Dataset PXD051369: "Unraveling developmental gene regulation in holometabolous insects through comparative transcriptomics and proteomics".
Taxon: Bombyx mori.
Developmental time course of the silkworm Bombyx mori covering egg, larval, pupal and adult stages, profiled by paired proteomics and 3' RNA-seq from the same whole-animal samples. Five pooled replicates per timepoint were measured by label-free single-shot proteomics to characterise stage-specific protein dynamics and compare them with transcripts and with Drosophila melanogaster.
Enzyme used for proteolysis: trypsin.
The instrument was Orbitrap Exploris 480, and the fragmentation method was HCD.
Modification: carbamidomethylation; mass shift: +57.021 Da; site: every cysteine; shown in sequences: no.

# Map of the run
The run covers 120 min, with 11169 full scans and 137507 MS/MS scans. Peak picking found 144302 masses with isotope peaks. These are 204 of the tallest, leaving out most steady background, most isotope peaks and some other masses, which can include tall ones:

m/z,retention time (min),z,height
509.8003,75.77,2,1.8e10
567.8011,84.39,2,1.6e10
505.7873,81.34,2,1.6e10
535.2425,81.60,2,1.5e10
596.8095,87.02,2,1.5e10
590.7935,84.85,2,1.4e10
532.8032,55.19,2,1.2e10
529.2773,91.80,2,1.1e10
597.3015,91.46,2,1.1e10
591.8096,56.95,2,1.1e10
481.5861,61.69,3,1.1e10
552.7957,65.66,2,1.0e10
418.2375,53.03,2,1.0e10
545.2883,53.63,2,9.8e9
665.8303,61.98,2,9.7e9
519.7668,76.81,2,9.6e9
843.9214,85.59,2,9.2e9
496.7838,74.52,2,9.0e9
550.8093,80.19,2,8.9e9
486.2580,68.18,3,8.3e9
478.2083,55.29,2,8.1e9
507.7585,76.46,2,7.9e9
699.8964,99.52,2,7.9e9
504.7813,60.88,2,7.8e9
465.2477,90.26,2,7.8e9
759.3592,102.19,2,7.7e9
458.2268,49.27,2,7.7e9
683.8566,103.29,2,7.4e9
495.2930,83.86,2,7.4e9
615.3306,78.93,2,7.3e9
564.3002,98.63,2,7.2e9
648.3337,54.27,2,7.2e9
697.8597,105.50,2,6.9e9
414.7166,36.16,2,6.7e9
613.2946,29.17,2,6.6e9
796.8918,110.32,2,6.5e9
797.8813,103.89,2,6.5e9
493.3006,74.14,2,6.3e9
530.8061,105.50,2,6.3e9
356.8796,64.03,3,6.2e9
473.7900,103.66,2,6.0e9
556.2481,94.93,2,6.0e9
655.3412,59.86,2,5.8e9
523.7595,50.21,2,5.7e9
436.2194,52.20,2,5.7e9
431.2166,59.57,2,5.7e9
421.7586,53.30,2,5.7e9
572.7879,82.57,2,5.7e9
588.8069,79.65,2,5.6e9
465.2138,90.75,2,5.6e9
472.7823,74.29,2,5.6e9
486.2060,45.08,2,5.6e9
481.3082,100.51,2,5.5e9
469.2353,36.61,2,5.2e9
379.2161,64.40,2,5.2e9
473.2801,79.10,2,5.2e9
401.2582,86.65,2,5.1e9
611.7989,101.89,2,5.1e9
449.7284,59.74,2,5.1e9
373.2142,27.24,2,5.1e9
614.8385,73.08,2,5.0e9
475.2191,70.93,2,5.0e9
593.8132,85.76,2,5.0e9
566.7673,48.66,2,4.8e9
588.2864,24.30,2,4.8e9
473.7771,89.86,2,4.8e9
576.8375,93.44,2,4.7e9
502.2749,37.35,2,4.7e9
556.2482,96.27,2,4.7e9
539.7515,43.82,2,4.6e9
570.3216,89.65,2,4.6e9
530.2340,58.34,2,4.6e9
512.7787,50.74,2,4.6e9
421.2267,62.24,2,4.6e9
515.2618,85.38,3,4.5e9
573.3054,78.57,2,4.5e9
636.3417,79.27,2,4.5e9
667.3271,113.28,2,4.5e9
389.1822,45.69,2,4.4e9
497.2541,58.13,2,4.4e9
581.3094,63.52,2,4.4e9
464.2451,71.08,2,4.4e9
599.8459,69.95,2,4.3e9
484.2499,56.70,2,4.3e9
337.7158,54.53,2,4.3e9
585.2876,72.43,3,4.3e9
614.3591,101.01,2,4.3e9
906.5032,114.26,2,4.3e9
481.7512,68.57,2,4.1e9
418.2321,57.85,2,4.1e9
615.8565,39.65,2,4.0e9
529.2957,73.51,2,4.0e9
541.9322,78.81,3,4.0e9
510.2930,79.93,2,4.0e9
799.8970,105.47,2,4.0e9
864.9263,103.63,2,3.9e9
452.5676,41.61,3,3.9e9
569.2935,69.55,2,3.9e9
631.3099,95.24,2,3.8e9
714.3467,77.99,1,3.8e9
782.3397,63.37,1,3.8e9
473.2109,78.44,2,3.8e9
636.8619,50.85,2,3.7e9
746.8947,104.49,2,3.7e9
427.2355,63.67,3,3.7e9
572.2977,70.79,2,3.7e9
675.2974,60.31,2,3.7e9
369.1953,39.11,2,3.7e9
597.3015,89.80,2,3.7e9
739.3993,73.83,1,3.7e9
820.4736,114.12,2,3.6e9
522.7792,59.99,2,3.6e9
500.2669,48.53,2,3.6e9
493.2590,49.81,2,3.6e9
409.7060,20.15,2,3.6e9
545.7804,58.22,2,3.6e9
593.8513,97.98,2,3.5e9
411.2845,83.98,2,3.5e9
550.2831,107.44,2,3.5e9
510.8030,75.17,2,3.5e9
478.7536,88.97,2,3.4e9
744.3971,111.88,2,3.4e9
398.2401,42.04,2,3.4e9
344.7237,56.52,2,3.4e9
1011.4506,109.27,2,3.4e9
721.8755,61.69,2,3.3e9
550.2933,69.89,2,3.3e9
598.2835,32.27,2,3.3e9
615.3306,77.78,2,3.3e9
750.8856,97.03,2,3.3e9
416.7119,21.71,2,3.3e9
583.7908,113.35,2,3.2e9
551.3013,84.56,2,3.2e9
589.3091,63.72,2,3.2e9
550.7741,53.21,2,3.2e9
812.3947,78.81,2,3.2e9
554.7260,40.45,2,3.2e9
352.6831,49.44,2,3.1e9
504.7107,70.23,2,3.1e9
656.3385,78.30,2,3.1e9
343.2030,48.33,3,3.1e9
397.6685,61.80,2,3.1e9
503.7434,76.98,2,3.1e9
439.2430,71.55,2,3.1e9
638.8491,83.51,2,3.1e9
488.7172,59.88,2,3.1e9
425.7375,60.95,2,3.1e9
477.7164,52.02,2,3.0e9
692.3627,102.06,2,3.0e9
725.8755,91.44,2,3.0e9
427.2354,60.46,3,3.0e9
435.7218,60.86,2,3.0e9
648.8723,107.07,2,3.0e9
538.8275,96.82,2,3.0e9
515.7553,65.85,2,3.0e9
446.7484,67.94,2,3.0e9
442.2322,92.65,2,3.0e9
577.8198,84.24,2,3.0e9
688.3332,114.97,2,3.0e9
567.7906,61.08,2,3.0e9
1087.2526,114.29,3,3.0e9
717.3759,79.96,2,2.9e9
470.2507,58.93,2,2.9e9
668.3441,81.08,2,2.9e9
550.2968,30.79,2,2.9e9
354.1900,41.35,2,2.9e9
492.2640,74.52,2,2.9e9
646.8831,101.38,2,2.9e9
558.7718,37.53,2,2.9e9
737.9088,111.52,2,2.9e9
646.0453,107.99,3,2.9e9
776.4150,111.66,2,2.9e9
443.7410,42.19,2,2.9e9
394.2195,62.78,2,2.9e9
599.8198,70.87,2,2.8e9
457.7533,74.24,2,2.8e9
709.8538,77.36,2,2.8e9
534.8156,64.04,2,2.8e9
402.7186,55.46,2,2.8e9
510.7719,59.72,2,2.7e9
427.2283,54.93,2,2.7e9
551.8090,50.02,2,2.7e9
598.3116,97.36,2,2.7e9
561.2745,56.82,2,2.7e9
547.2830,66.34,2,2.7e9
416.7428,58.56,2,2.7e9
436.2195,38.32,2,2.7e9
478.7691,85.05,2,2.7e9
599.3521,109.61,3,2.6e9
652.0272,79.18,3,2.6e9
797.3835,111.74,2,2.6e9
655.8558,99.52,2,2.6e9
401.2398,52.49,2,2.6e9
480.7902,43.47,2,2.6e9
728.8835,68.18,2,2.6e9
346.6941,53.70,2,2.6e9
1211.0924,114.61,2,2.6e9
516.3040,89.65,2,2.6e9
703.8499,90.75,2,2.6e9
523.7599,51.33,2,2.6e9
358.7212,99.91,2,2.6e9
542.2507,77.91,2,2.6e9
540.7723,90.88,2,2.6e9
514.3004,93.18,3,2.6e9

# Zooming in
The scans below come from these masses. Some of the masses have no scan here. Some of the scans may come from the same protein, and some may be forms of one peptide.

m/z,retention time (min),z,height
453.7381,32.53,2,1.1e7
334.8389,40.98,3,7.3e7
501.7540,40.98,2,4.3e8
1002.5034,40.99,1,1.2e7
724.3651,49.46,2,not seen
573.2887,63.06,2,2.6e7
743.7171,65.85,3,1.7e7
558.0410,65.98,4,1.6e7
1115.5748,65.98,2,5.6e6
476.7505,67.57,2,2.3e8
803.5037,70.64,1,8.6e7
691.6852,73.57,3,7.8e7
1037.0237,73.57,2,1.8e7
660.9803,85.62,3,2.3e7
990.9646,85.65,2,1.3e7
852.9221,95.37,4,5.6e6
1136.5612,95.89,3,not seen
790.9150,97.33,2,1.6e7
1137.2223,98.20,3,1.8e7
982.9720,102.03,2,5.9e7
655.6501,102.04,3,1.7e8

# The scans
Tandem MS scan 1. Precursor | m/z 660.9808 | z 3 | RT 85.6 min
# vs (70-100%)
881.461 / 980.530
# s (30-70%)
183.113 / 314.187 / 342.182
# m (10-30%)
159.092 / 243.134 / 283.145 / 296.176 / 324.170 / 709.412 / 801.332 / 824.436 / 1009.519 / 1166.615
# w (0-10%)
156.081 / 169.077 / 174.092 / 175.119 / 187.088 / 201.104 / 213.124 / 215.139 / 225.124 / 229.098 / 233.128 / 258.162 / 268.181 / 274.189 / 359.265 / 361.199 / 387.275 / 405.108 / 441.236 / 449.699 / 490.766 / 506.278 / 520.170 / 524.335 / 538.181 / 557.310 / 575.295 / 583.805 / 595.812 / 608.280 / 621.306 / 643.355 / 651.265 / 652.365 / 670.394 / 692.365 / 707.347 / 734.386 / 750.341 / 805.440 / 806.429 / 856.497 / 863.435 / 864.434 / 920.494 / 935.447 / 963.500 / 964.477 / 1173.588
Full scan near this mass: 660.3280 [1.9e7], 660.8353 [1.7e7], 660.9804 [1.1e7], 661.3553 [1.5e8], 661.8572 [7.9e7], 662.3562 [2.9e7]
Potential peptides:
- RPASNCDPYSVIDALM[+15.9949]R: 0.90
Fragment annotation: b7 = 801.332 | y1 = 175.119 | y6 = 734.386 | y8 = 920.494 | y5 = 621.306 | y8-CH4SO = 856.497 | y6-CH4SO = 670.394 | y5-CH4SO = 557.310 | y4 = 506.278 | b8(2+) = 449.699

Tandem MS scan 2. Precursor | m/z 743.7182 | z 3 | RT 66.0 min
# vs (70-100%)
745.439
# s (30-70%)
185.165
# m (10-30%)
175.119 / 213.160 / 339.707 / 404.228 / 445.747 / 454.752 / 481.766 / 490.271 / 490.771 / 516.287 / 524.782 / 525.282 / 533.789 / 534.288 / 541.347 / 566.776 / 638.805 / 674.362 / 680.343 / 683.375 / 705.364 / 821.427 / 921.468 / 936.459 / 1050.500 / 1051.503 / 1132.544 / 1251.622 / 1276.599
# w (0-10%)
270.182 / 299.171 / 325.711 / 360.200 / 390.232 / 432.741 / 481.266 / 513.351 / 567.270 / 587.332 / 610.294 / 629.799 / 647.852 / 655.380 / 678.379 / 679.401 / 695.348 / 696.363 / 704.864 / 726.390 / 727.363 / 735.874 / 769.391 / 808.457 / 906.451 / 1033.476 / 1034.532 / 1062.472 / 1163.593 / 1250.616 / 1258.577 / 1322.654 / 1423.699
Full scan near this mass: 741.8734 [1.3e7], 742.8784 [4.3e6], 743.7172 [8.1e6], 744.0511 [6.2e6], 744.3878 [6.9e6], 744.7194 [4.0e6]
Potential peptides:
- RLTGLHETASINDFSAGVANR: 0.99
Fragment annotation: y10 isotope = 1051.503 | b10-H2O(2+) = 524.782 | y10 = 1050.500 | b8(2+) = 454.752 | y7 = 674.362 | b5 = 541.347 | b7(2+) = 404.228 | y8 = 821.427 | b6(2+) = 339.707 | b10(2+) isotope = 534.288 | y5 = 516.287 | b8-H2O(2+) = 445.747 | y1 = 175.119 | b9(2+) isotope = 490.771 | b10(2+) = 533.789 | b9(2+) = 490.271 | y9 = 936.459 | y6 = 587.332 | b9-H2O(2+) = 481.266 | b14-H2O(2+) = 769.391 | b13(2+) = 704.864 | y11 = 1163.593 | y12 = 1250.616 | internal AGVA = 299.171 | y3 = 360.200 | a5 = 513.351 | y10-NH3 = 1033.476

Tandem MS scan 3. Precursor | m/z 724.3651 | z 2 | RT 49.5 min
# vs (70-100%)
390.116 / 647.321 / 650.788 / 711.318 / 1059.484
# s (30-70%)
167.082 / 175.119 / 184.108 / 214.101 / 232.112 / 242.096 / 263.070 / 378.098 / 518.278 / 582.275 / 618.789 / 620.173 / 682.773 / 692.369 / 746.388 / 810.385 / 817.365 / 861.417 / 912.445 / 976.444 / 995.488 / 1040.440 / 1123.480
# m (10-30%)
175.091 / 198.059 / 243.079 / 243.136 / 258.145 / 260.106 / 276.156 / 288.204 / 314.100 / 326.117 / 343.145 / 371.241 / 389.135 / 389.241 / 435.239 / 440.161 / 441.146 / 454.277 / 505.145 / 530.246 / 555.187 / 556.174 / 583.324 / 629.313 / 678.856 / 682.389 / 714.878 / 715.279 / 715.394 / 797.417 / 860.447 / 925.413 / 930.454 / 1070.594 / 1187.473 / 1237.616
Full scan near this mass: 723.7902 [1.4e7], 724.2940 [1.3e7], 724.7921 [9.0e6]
Potential peptides:
- M[+15.9949]RNDNGIIEIEK: 0.90
Fragment annotation: b9 = 1059.484 | parent-CH4SO(2+) = 692.369 | y4 = 518.278 | b9-CH4SO = 995.488 | b8-H2O = 912.445 | b7 = 817.365 | y2-H2O = 258.145 | y2 = 276.156 | y3 = 389.241 | b8 = 930.454 | b9(2+) = 530.246 | b11-CH4SO = 1237.616

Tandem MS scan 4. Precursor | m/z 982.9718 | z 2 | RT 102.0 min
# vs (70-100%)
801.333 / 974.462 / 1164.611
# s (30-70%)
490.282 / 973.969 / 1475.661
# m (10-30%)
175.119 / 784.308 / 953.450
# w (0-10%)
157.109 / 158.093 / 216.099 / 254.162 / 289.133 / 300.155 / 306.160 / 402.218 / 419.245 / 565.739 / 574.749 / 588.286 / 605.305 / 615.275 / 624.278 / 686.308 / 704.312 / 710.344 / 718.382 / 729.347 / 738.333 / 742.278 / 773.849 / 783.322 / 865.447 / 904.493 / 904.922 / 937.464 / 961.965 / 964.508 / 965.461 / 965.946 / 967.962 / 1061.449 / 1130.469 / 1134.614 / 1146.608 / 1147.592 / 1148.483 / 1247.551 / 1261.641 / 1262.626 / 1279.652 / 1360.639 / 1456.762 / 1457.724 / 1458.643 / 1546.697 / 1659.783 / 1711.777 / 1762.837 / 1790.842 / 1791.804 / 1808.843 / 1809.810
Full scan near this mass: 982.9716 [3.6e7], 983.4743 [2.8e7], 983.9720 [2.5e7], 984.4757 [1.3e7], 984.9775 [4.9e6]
Compared with scan 1, this peptide measures about 15.99 Da lighter. The peaks in common include scan 1's b7 and y1. Shifted by that mass: that scan's y4 to 490.282, y5 to 605.305, y8 to 904.493.
Potential peptides:
- RPASNCDPYSVIDALMR: 0.99
Fragment annotation: b7 = 801.333 | y10 = 1164.611 | parent-NH3(2+) = 974.462 | y4 = 490.282 | parent-H2O(2+) = 973.969 | b13 = 1475.661 | y1 = 175.119 | b7-NH3 = 784.308 | y1-H2O = 157.109 | y16 = 1808.843 | b2 = 254.162 | y2-NH3 = 289.133 | b7-H2O = 783.322 | b11-H2O(2+) = 615.275 | b11 = 1247.551 | b13(2+) = 738.333 | b13-NH3 = 1458.643 | b14 = 1546.697 | y15 = 1711.777 | y16-NH3 = 1791.804 | b12 = 1360.639 | b14(2+) = 773.849 | b15 = 1659.783 | b10(2+) = 574.749 | b10-H2O(2+) = 565.739 | y3-NH3 = 402.218 | b9 = 1061.449 | y1-NH3 = 158.093 | b10 = 1148.483 | y16(2+) = 904.922 | y5 = 605.305 | b10-H2O = 1130.469 | internal IDA = 300.155 | y10-H2O = 1146.608 | b11(2+) = 624.278 | b6 = 686.308 | y2 = 306.160 | y5-NH3 = 588.286 | y3 = 419.245 | y10-NH3 = 1147.592 | y8 = 904.493

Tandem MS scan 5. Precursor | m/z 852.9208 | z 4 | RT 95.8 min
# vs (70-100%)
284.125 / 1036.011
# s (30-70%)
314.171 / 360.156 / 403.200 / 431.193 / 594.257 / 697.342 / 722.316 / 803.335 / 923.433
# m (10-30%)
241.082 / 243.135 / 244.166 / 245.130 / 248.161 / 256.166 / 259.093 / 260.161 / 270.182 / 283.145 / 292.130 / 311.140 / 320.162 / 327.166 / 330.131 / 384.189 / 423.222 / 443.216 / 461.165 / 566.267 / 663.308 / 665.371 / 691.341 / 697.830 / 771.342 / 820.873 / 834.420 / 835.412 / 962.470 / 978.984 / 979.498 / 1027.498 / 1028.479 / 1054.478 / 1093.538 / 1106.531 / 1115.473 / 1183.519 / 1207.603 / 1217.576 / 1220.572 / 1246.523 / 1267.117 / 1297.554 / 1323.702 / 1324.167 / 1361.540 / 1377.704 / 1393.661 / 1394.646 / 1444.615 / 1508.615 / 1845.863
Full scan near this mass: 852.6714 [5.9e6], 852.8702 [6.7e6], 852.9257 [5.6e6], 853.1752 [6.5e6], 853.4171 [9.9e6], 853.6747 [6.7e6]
Potential peptides:
- LAEEYGVIVTFDPKPVQDWNGSGAHTNFSTK via the M+1 peak: 0.90
Fragment annotation: y19(2+) = 1036.011 | y17(2+) = 923.433 | b3 = 314.171 | internal FDP = 360.156 | y19-NH3(2+) = 1027.498 | internal GVI = 270.182 | y7 = 834.420 | internal YGV = 320.162 | y11 = 1106.531 | y12 = 1220.572 | y22(2+) = 1217.576 | y17 = 1845.863 | internal AEE = 330.131 | y23(2+) = 1267.117 | b4 = 443.216 | y20(2+) = 1093.538 | b6 = 663.308 | y9 = 962.470 | y2 = 248.161 | y18-NH3(2+) = 978.984

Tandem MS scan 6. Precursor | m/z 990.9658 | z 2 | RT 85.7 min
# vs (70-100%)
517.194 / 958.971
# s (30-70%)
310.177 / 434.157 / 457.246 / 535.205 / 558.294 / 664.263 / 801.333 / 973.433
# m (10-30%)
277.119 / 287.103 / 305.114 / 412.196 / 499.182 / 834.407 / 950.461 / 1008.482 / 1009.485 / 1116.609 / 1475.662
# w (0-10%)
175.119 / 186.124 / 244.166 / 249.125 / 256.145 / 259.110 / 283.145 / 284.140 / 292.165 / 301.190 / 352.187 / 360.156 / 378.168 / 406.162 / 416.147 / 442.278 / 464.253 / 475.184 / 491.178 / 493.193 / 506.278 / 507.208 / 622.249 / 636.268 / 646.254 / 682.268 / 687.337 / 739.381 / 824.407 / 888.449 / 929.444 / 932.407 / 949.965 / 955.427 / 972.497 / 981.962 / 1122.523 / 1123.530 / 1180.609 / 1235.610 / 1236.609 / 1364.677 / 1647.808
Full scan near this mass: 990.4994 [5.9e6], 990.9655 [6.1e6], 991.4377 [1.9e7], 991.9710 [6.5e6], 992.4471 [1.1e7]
Same neutral mass as scan 1, at another charge and at about the same time. Shared peaks include scan 1's b7, y1 and y4.
Potential peptides:
- RPASNCDPYSVIDALM[+15.9949]R: 0.60
Fragment annotation: parent-CH4SO(2+) = 958.971 | b7 = 801.333 | y10-CH4SO = 1116.609 | b13 = 1475.662 | parent-H2O(2+) = 981.962 | y4-CH4SO = 442.278 | y10 = 1180.609 | y4 = 506.278 | y1 = 175.119

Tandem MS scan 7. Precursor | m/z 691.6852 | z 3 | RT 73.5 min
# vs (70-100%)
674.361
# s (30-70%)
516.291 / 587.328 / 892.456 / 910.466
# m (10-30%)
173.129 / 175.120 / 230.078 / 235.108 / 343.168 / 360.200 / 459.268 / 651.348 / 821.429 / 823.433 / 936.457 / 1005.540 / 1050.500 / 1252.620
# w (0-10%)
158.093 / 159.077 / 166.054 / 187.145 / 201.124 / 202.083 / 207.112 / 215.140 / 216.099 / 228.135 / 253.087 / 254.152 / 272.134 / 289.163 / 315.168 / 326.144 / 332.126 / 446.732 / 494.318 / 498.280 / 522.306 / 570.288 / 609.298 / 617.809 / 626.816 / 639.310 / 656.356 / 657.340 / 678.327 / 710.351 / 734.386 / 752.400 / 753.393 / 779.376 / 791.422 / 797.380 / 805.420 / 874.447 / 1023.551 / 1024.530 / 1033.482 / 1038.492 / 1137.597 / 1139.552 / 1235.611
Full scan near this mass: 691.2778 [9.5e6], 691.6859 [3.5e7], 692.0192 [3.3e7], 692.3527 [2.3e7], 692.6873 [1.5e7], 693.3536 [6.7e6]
Compared with scan 2, this peptide measures about 156.10 Da lighter. Shared peaks include that scan's y1, y3, y5, y6, y7, y8, y9 and y10. Moved by the same mass, divided by the ion's charge: that scan's b13(2+) to 626.816 (b12(2+) here).
Potential peptides:
- LTGLHETASINDFSAGVANR: 0.99
Fragment annotation: y7 = 674.361 | y5 = 516.291 | y6 = 587.328 | b9 = 910.466 | b9-H2O = 892.456 | y8 = 821.429 | y3 = 360.200 | b8 = 823.433 | y9 = 936.457 | y1 = 175.120 | y10 = 1050.500 | b10-H2O = 1005.540 | internal ND = 230.078 | b12 = 1252.620 | internal SI-CO = 173.129 | b6 = 651.348 | y4 = 459.268 | internal FS = 235.108 | b7 = 752.400 | b5 = 522.306 | b10 = 1023.551 | a2 = 187.145 | b8-H2O = 805.420 | b2 = 215.140 | b12(2+) = 626.816 | y2-NH3 = 272.134 | internal SI = 201.124 | b11 = 1137.597 | y2 = 289.163 | internal IN = 228.135 | b15(2+) = 779.376 | internal SIN = 315.168 | internal ND-CO = 202.083 | b9-H2O(2+) = 446.732 | y1-NH3 = 158.093 | y7-NH3 = 657.340 | b3-H2O = 254.152 | y7-H2O = 656.356 | b7-H2O = 734.386 | internal TG = 159.077 | y10-NH3 = 1033.482 | internal SAG = 216.099 | b12-H2O(2+) = 617.809 | internal FS-CO = 207.112

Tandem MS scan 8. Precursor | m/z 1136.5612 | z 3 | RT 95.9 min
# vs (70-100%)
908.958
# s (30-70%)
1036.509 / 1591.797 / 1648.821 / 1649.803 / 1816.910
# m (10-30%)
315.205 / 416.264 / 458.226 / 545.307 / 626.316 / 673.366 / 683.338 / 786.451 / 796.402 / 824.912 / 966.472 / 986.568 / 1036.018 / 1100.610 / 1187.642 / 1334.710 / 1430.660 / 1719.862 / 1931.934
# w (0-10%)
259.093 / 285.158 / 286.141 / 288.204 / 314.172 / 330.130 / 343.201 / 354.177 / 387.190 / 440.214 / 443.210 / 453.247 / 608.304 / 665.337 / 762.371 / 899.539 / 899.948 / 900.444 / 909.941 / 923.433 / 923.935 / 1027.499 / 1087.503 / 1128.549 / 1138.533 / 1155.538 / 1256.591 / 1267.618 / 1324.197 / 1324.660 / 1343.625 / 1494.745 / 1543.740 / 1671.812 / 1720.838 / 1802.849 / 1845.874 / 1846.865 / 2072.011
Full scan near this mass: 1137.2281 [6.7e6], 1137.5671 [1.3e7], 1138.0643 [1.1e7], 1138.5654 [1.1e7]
Potential peptides:
- LAEEYGVIVTFDPKPVQDWNGSGAHTNFSTK: 0.60
Fragment annotation: y19(2+) = 1036.018 | y17(2+) isotope = 923.935 | y17 isotope = 1846.865 | b3 = 314.172 | b7 = 762.371 | y19-NH3(2+) = 1027.499 | y17(2+) = 923.433 | y17 = 1845.874 | b4 = 443.210

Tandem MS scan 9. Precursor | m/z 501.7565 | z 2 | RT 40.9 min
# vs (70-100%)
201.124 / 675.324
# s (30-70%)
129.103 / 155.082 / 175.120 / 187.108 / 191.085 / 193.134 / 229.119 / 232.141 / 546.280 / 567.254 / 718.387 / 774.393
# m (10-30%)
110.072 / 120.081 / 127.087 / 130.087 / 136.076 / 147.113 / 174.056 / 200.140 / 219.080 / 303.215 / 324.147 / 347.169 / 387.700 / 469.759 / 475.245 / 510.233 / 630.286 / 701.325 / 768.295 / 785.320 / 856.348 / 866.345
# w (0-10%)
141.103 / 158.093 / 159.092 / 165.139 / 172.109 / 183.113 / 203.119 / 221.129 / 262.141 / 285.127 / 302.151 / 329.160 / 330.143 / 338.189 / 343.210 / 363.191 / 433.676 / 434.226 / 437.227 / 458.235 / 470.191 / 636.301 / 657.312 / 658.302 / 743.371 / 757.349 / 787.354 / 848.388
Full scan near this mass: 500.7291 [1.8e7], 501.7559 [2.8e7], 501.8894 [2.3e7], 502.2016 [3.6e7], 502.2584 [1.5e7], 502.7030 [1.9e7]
Potential peptides:
- DLVEAHYR: 0.99
Fragment annotation: a2 = 201.124 | y5 = 675.324 | y6 = 774.393 | b2 = 229.119 | y1 = 175.120 | y4 = 546.280 | H immonium = 110.072 | Y immonium = 136.076 | y3 = 475.245 | y6(2+) = 387.700 | y1-NH3 = 158.093 | y5-H2O(2+) = 329.160 | y5-H2O = 657.312 | y5-NH3 = 658.302

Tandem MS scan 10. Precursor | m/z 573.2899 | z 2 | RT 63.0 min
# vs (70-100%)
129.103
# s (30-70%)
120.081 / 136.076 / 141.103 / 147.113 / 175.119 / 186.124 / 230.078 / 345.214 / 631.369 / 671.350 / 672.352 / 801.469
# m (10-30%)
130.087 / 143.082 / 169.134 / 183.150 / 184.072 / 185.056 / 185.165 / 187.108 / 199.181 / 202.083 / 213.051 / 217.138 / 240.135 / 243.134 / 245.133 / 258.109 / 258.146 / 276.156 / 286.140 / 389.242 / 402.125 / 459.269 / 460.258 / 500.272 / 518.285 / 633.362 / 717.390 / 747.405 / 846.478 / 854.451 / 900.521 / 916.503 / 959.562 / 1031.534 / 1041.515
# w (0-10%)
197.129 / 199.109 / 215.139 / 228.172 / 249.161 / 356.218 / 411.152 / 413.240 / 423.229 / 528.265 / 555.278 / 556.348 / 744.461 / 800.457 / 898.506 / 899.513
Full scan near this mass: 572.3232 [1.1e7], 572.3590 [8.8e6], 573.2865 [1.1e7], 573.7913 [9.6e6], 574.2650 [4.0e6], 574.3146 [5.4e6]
Compared with scan 3, the neutral mass is about 302.15 Da lighter. Recurring here: scan 3's y2, y3 and y4.
Potential peptides:
- NDN[+0.9840]GIIEIEK: 0.99
Fragment annotation: y1-H2O = 129.103 | y5 = 631.369 | y1 = 147.113 | y7 = 801.469 | b2 = 230.078 | a2 = 202.083 | y4 = 518.285 | y2-H2O = 258.146 | y2 = 276.156 | y8 = 916.503 | y3 = 389.242 | y1-NH3 = 130.087 | internal N[+0.9840]GI = 286.140 | y4-H2O = 500.272 | y9 = 1031.534 | b4 = 402.125 | b2-NH3 = 213.051 | internal IIE = 356.218 | y6 = 744.461 | internal GIIE = 413.240

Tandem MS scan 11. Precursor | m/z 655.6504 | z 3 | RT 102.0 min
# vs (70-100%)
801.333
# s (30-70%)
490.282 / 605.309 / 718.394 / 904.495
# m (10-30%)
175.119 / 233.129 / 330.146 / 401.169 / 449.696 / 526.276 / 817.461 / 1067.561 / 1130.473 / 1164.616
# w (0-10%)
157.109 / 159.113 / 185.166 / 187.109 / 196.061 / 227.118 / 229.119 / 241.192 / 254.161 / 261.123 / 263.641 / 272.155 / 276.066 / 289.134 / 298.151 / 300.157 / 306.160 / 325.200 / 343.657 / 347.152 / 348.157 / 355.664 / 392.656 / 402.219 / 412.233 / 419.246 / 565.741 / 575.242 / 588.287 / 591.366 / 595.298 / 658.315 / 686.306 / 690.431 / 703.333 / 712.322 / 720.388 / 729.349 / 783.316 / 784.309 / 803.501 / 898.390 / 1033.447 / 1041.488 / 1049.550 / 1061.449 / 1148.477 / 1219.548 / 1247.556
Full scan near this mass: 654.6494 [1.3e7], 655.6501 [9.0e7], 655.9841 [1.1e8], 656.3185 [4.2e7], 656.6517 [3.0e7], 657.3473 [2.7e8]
The same neutral mass as scan 4, in a different charge state and at about the same time. Shared peaks include scan 4's b11, y1, y2, y3, y4, y5, y8 and y10.
Potential peptides:
- RPASNCDPYSVIDALMR: 0.99
Fragment annotation: b7 = 801.333 | y8 = 904.495 | y6 = 718.394 | y5 = 605.309 | y4 = 490.282 | y7 = 817.461 | b8(2+) = 449.696 | internal PY-CO = 233.129 | b7(2+) = 401.169 | b10-H2O = 1130.473 | internal PYS-H2O = 330.146 | y1 = 175.119 | y10 = 1164.616 | y9 = 1067.561 | b5 = 526.276 | b8 = 898.390 | b6 = 686.306 | b9 = 1061.449 | internal SV-CO = 159.113 | b7-NH3 = 784.309 | b10-H2O(2+) = 565.741 | y2-NH3 = 289.134 | internal IDA = 300.157 | b11 = 1247.556 | b3 = 325.200 | b10 = 1148.477 | internal PY = 261.123 | b7-H2O = 783.316 | internal PYS = 348.157 | b4 = 412.233 | y2 = 306.160 | a11 = 1219.548 | b6(2+) = 343.657 | y3 = 419.246 | internal CD = 276.066 | internal ID = 229.119 | b5(2+) = 263.641 | a6 = 658.315 | b2 = 254.161 | internal SV = 187.109 | b7-NH3(2+) = 392.656 | y1-H2O = 157.109 | y3-NH3 = 402.219 | y9-H2O = 1049.550 | y5-NH3 = 588.287

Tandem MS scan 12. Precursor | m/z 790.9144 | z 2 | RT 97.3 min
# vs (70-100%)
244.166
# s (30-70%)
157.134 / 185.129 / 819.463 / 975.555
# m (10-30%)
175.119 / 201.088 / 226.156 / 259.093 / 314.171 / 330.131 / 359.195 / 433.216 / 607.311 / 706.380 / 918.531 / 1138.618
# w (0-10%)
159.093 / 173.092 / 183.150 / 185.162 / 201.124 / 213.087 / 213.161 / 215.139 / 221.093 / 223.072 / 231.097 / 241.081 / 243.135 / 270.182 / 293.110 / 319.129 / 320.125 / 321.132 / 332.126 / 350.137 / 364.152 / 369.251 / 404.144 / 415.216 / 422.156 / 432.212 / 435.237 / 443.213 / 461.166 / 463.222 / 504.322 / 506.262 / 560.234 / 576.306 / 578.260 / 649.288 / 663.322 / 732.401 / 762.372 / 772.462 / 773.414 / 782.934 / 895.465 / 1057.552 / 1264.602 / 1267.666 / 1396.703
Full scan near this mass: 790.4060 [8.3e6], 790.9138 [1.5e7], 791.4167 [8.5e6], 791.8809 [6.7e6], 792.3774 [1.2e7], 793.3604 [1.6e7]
Potential peptides:
- LAEEYGVIVTFDPK: 0.99
Fragment annotation: y2 = 244.166 | b2 = 185.129 | y9 = 975.555 | a2 = 157.134 | y7 = 819.463 | y5 = 607.311 | y10 = 1138.618 | y6 = 706.380 | b3 = 314.171 | internal EE = 259.093 | internal AE = 201.088 | internal AEE = 330.131 | y3 = 359.195 | y2-H2O = 226.156 | y8 = 918.531 | internal GVI = 270.182 | y11 = 1267.666 | y4 = 506.262 | internal VTFD = 463.222 | b4 = 443.213 | internal VI = 213.161 | internal EE-H2O = 241.081 | internal TFD = 364.152 | internal EE-CO = 231.097 | b7 = 762.372 | internal EEY-H2O = 404.144 | internal EYG-H2O = 332.126 | internal GVIV = 369.251 | internal VT = 201.124 | y12 = 1396.703 | internal EYG = 350.137 | internal EEY = 422.156 | internal DP = 213.087 | internal AE-CO = 173.092 | b10-H2O = 1057.552 | internal YG = 221.093

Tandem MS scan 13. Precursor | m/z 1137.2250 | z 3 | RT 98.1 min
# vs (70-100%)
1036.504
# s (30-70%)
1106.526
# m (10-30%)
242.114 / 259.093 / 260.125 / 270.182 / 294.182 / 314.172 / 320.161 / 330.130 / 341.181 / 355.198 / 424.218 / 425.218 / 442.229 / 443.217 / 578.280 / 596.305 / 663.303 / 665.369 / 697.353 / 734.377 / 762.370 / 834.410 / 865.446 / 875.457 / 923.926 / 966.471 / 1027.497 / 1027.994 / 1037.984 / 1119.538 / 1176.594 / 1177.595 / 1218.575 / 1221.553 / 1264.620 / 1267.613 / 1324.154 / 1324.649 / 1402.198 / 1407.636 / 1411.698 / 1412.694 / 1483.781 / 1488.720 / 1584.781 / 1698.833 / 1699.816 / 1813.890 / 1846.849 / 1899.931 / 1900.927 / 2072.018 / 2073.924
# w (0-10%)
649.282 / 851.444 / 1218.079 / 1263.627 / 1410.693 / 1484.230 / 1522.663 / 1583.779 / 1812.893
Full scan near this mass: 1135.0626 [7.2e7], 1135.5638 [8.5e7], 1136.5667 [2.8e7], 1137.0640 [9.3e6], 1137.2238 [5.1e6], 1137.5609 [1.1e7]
Potential peptides:
- LAEEYGVIVTFDPKPVQDWN[+0.9840]GSGAHTNFSTK via the M+1 peak: 0.90
Fragment annotation: y19(2+) = 1036.504 | y11 = 1106.526 | b3 = 314.172 | y24(2+) isotope = 1324.649 | b7 = 762.370 | y12 = 1221.553 | y17(2+) = 923.926 | b4 = 443.217 | y17 = 1846.849 | internal EE = 259.093 | y13 = 1407.636 | internal AEE = 330.130 | y19-NH3(2+) = 1027.994 | y22(2+) isotope = 1218.575 | y19 = 2072.018 | y19-H2O(2+) = 1027.497 | y6 = 697.353 | b6 = 663.303 | internal PKPVQD = 665.369 | y24(2+) = 1324.154 | y7 = 834.410 | y26(2+) = 1402.198 | y23(2+) = 1267.613 | internal YGV = 320.161 | b8 = 875.457 | y5 = 596.305 | a7 = 734.377 | internal DPK = 341.181 | internal GVI = 270.182 | y22(2+) = 1218.079 | y14 = 1522.663

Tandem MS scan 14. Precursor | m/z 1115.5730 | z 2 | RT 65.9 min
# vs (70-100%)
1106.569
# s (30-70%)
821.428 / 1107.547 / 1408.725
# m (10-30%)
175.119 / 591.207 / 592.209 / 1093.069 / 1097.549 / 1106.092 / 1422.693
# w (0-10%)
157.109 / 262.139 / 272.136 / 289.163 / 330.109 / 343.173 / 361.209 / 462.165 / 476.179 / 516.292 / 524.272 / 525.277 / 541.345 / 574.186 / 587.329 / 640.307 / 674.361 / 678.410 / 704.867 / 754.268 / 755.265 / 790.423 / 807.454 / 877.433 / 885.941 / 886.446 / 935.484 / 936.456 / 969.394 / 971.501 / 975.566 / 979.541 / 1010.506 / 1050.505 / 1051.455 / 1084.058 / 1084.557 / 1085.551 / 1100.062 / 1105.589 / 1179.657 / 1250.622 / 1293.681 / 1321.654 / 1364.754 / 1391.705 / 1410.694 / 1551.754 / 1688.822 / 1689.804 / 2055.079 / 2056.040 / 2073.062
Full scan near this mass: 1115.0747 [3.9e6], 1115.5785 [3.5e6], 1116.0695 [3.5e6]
Potential peptides:
- RLTGLHETASINDFSAGVANR via the M+1 peak: 0.99
Fragment annotation: parent-NH3(2+) = 1106.569 | y8 = 821.428 | b13 = 1408.725 | parent-H2O(2+) = 1106.092 | y1 = 175.119 | y14 = 1422.693 | b7 = 807.454 | y20-NH3 = 2056.040 | b13-NH3 = 1391.705 | b17(2+) isotope = 886.446 | b17(2+) = 885.941 | b10-NH3(2+) = 525.277 | b13(2+) = 704.867 | y9 = 936.456 | y20 = 2073.062 | y12 = 1250.622 | y5 = 516.292 | y15 = 1551.754 | y16 = 1688.822 | y2 = 289.163 | y2-NH3 = 272.136 | b11 = 1179.657 | b18(2+) = 935.484 | y3-NH3 = 343.173 | b17-NH3(2+) = 877.433 | b6 = 678.410 | b9 = 979.541 | y1-H2O = 157.109 | y7 = 674.361 | b5 = 541.345 | y6 = 587.329 | y10 = 1050.505 | y13 = 1321.654 | b7-NH3 = 790.423 | b12 = 1293.681

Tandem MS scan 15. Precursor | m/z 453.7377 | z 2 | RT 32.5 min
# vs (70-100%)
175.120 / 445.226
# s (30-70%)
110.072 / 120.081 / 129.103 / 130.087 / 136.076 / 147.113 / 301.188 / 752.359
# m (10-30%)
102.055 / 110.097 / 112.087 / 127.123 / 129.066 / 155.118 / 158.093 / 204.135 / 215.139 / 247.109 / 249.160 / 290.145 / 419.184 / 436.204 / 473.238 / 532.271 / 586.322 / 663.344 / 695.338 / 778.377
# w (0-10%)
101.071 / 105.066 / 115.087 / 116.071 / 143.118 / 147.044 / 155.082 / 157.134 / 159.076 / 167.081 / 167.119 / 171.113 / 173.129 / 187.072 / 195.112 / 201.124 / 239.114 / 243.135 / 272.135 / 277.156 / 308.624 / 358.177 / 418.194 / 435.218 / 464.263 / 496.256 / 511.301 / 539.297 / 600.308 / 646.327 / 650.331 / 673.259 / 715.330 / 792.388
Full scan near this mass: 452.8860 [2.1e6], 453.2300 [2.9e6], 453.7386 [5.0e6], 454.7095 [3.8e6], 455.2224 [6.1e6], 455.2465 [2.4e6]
Potential peptides:
- [+26.0157]-KGYLEDR: 0.90
Fragment annotation: y1 = 175.120 | parent-NH3(2+) = 445.226 | y6 = 752.359 | Y immonium = 136.076 | E immonium = 102.055 | internal YL-CO = 249.160 | b1 = 155.118 | y2 = 290.145 | y5 = 695.338 | y4 = 532.271 | y1-NH3 = 158.093 | y3 = 419.184 | a1 = 127.123 | R-NH3 immonium = 112.087 | internal LE-CO = 215.139 | b5-NH3 = 600.308 | b2-NH3 = 195.112 | y2-H2O = 272.135 | b6-NH3 = 715.330 | b3-NH3 = 358.177 | internal LE = 243.135 | internal YL = 277.156

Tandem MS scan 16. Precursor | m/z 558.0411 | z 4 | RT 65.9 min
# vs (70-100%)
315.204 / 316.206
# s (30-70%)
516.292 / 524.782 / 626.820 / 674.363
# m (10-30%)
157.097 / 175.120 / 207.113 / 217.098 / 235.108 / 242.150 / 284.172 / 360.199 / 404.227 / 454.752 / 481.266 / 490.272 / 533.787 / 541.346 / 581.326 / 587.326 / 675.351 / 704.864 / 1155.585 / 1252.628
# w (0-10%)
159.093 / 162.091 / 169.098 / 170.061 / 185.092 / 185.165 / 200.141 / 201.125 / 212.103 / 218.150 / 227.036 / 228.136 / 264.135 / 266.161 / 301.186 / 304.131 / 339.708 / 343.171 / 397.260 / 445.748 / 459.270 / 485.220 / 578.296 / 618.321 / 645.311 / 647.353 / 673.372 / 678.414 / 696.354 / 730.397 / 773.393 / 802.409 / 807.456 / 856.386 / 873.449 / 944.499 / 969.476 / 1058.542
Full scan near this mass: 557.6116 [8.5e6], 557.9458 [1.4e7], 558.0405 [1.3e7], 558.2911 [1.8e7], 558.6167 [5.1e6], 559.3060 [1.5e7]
Same neutral mass as scan 2, at another charge and at about the same time. Recurring here: that scan's b9(2+), b10(2+), b13(2+), y1, y3, y5, y6 and y7.
Potential peptides:
- RLTGLHETASINDFSAGVANR: 0.99
Fragment annotation: y5 = 516.292 | y7 = 674.363 | b10-H2O(2+) = 524.782 | b10(2+) = 533.787 | b13(2+) = 704.864 | y6 = 587.326 | b9(2+) = 490.272 | b8(2+) = 454.752 | y1 = 175.120 | b7(2+) = 404.227 | y3 = 360.199 | b5 = 541.346 | b9-H2O(2+) = 481.266 | b11-H2O(2+) = 581.326 | b6(2+) = 339.708 | b8-H2O(2+) = 445.748 | b12(2+) = 647.353 | b6 = 678.414 | y4 = 459.270 | internal AGV = 228.136 | b13-NH3(2+) = 696.354 | b7 = 807.456 | y3-NH3 = 343.171
Likely interfering peptide: FSSPPPNAAEFEIHK/3 at m/z 557.61, with b2 = 235.108 | y2 = 284.172 | y3 = 397.260 | y5 = 673.372 | y6 = 802.409 | y7 = 873.449 | y10 = 1155.585

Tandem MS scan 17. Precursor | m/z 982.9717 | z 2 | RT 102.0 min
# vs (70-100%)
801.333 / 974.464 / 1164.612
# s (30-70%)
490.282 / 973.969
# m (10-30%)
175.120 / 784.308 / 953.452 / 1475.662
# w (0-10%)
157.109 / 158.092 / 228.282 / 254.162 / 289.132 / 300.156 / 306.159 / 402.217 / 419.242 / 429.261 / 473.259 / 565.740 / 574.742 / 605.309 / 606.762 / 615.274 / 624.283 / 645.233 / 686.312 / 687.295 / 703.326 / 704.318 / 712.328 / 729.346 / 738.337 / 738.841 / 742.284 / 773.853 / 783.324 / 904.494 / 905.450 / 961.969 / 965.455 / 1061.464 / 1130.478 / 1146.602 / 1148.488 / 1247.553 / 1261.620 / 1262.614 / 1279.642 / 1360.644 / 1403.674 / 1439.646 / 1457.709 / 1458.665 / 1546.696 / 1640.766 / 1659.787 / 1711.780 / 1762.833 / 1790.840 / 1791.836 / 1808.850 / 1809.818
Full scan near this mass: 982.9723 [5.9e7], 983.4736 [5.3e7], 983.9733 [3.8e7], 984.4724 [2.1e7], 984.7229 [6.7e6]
Same precursor as scan 4 and at about the same time. Shared peaks include that scan's y2, y3, y4, y5, y8, y10, y15 and y16.
Potential peptides:
- RPASNCDPYSVIDALMR: 0.99
Fragment annotation: b7 = 801.333 | y10 = 1164.612 | parent-NH3(2+) = 974.464 | y4 = 490.282 | parent-H2O(2+) = 973.969 | b13 = 1475.662 | y1 = 175.120 | b7-NH3 = 784.308 | y1-H2O = 157.109 | y2-NH3 = 289.132 | b2 = 254.162 | b11-H2O(2+) = 615.274 | y16 = 1808.850 | b7-H2O = 783.324 | y16-NH3 = 1791.836 | b10-H2O(2+) = 565.740 | b13(2+) isotope = 738.841 | b11 = 1247.553 | b13(2+) = 738.337 | b16 = 1790.840 | y15 = 1711.780 | y3-NH3 = 402.217 | internal IDA = 300.156 | b10 = 1148.488 | b14 = 1546.696 | b14(2+) = 773.853 | y10-H2O = 1146.602 | y11 = 1279.642 | b15 = 1659.787 | b9 = 1061.464 | b10(2+) = 574.742 | y5 = 605.309 | b11(2+) = 624.283 | y4-NH3 = 473.259 | internal PASNCD = 645.233 | y11-NH3 = 1262.614 | b6 = 686.312 | b12 = 1360.644 | y1-NH3 = 158.092 | y8 = 904.494 | b10-H2O = 1130.478 | y2 = 306.159 | y14 = 1640.766 | y11-H2O = 1261.620 | a16 = 1762.833 | y3 = 419.242

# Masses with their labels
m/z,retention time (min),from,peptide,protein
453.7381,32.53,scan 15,[+26.0157]-KGYLEDR,Glutamine synthetase (A0A8R2DLY4)
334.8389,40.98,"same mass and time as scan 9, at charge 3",DLVEAHYR,Glutamine synthetase (A0A8R2DLY4)
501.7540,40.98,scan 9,DLVEAHYR,Glutamine synthetase (A0A8R2DLY4)
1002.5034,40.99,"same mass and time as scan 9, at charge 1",DLVEAHYR,Glutamine synthetase (A0A8R2DLY4)
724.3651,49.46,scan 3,M[+15.9949]RNDNGIIEIEK,Glutamine synthetase (A0A8R2DLY4)
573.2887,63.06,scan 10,NDN[+0.9840]GIIEIEK,Glutamine synthetase (A0A8R2DLY4)
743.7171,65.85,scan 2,RLTGLHETASINDFSAGVANR,Glutamine synthetase (A0A8R2DLY4)
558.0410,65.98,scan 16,RLTGLHETASINDFSAGVANR,Glutamine synthetase (A0A8R2DLY4)
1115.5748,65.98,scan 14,RLTGLHETASINDFSAGVANR via the M+1 peak,Glutamine synthetase (A0A8R2DLY4)
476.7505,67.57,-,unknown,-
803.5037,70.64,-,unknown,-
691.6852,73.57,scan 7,LTGLHETASINDFSAGVANR,Glutamine synthetase (A0A8R2DLY4)
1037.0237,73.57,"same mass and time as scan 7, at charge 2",LTGLHETASINDFSAGVANR,Glutamine synthetase (A0A8R2DLY4)
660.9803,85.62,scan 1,RPASNCDPYSVIDALM[+15.9949]R,Glutamine synthetase (A0A8R2DLY4)
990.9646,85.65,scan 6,RPASNCDPYSVIDALM[+15.9949]R (uncertain),"Glutamine synthetase (A0A8R2DLY4), if the peptide is right"
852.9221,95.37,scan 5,LAEEYGVIVTFDPKPVQDWNGSGAHTNFSTK via the M+1 peak,Glutamine synthetase (A0A8R2DLY4)
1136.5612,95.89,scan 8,LAEEYGVIVTFDPKPVQDWNGSGAHTNFSTK (uncertain),"Glutamine synthetase (A0A8R2DLY4), if the peptide is right"
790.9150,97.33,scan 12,LAEEYGVIVTFDPK,Glutamine synthetase (A0A8R2DLY4)
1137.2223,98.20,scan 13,LAEEYGVIVTFDPKPVQDWN[+0.9840]GSGAHTNFSTK via the M+1 peak,Glutamine synthetase (A0A8R2DLY4)
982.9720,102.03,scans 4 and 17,RPASNCDPYSVIDALMR,Glutamine synthetase (A0A8R2DLY4)
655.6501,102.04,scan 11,RPASNCDPYSVIDALMR,Glutamine synthetase (A0A8R2DLY4)

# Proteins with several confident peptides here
- Scans 1, 2, 3, 4, 5, 7, 9, 10, 11, 12, 13, 14, 15, 16 and 17: 9 peptides of Glutamine synthetase (A0A8R2DLY4). These scans cover residues 258-265, 312-342, 344-355, 382-402 and 417-440 of its 446 residues. Scans 6 and 8 may belong here too.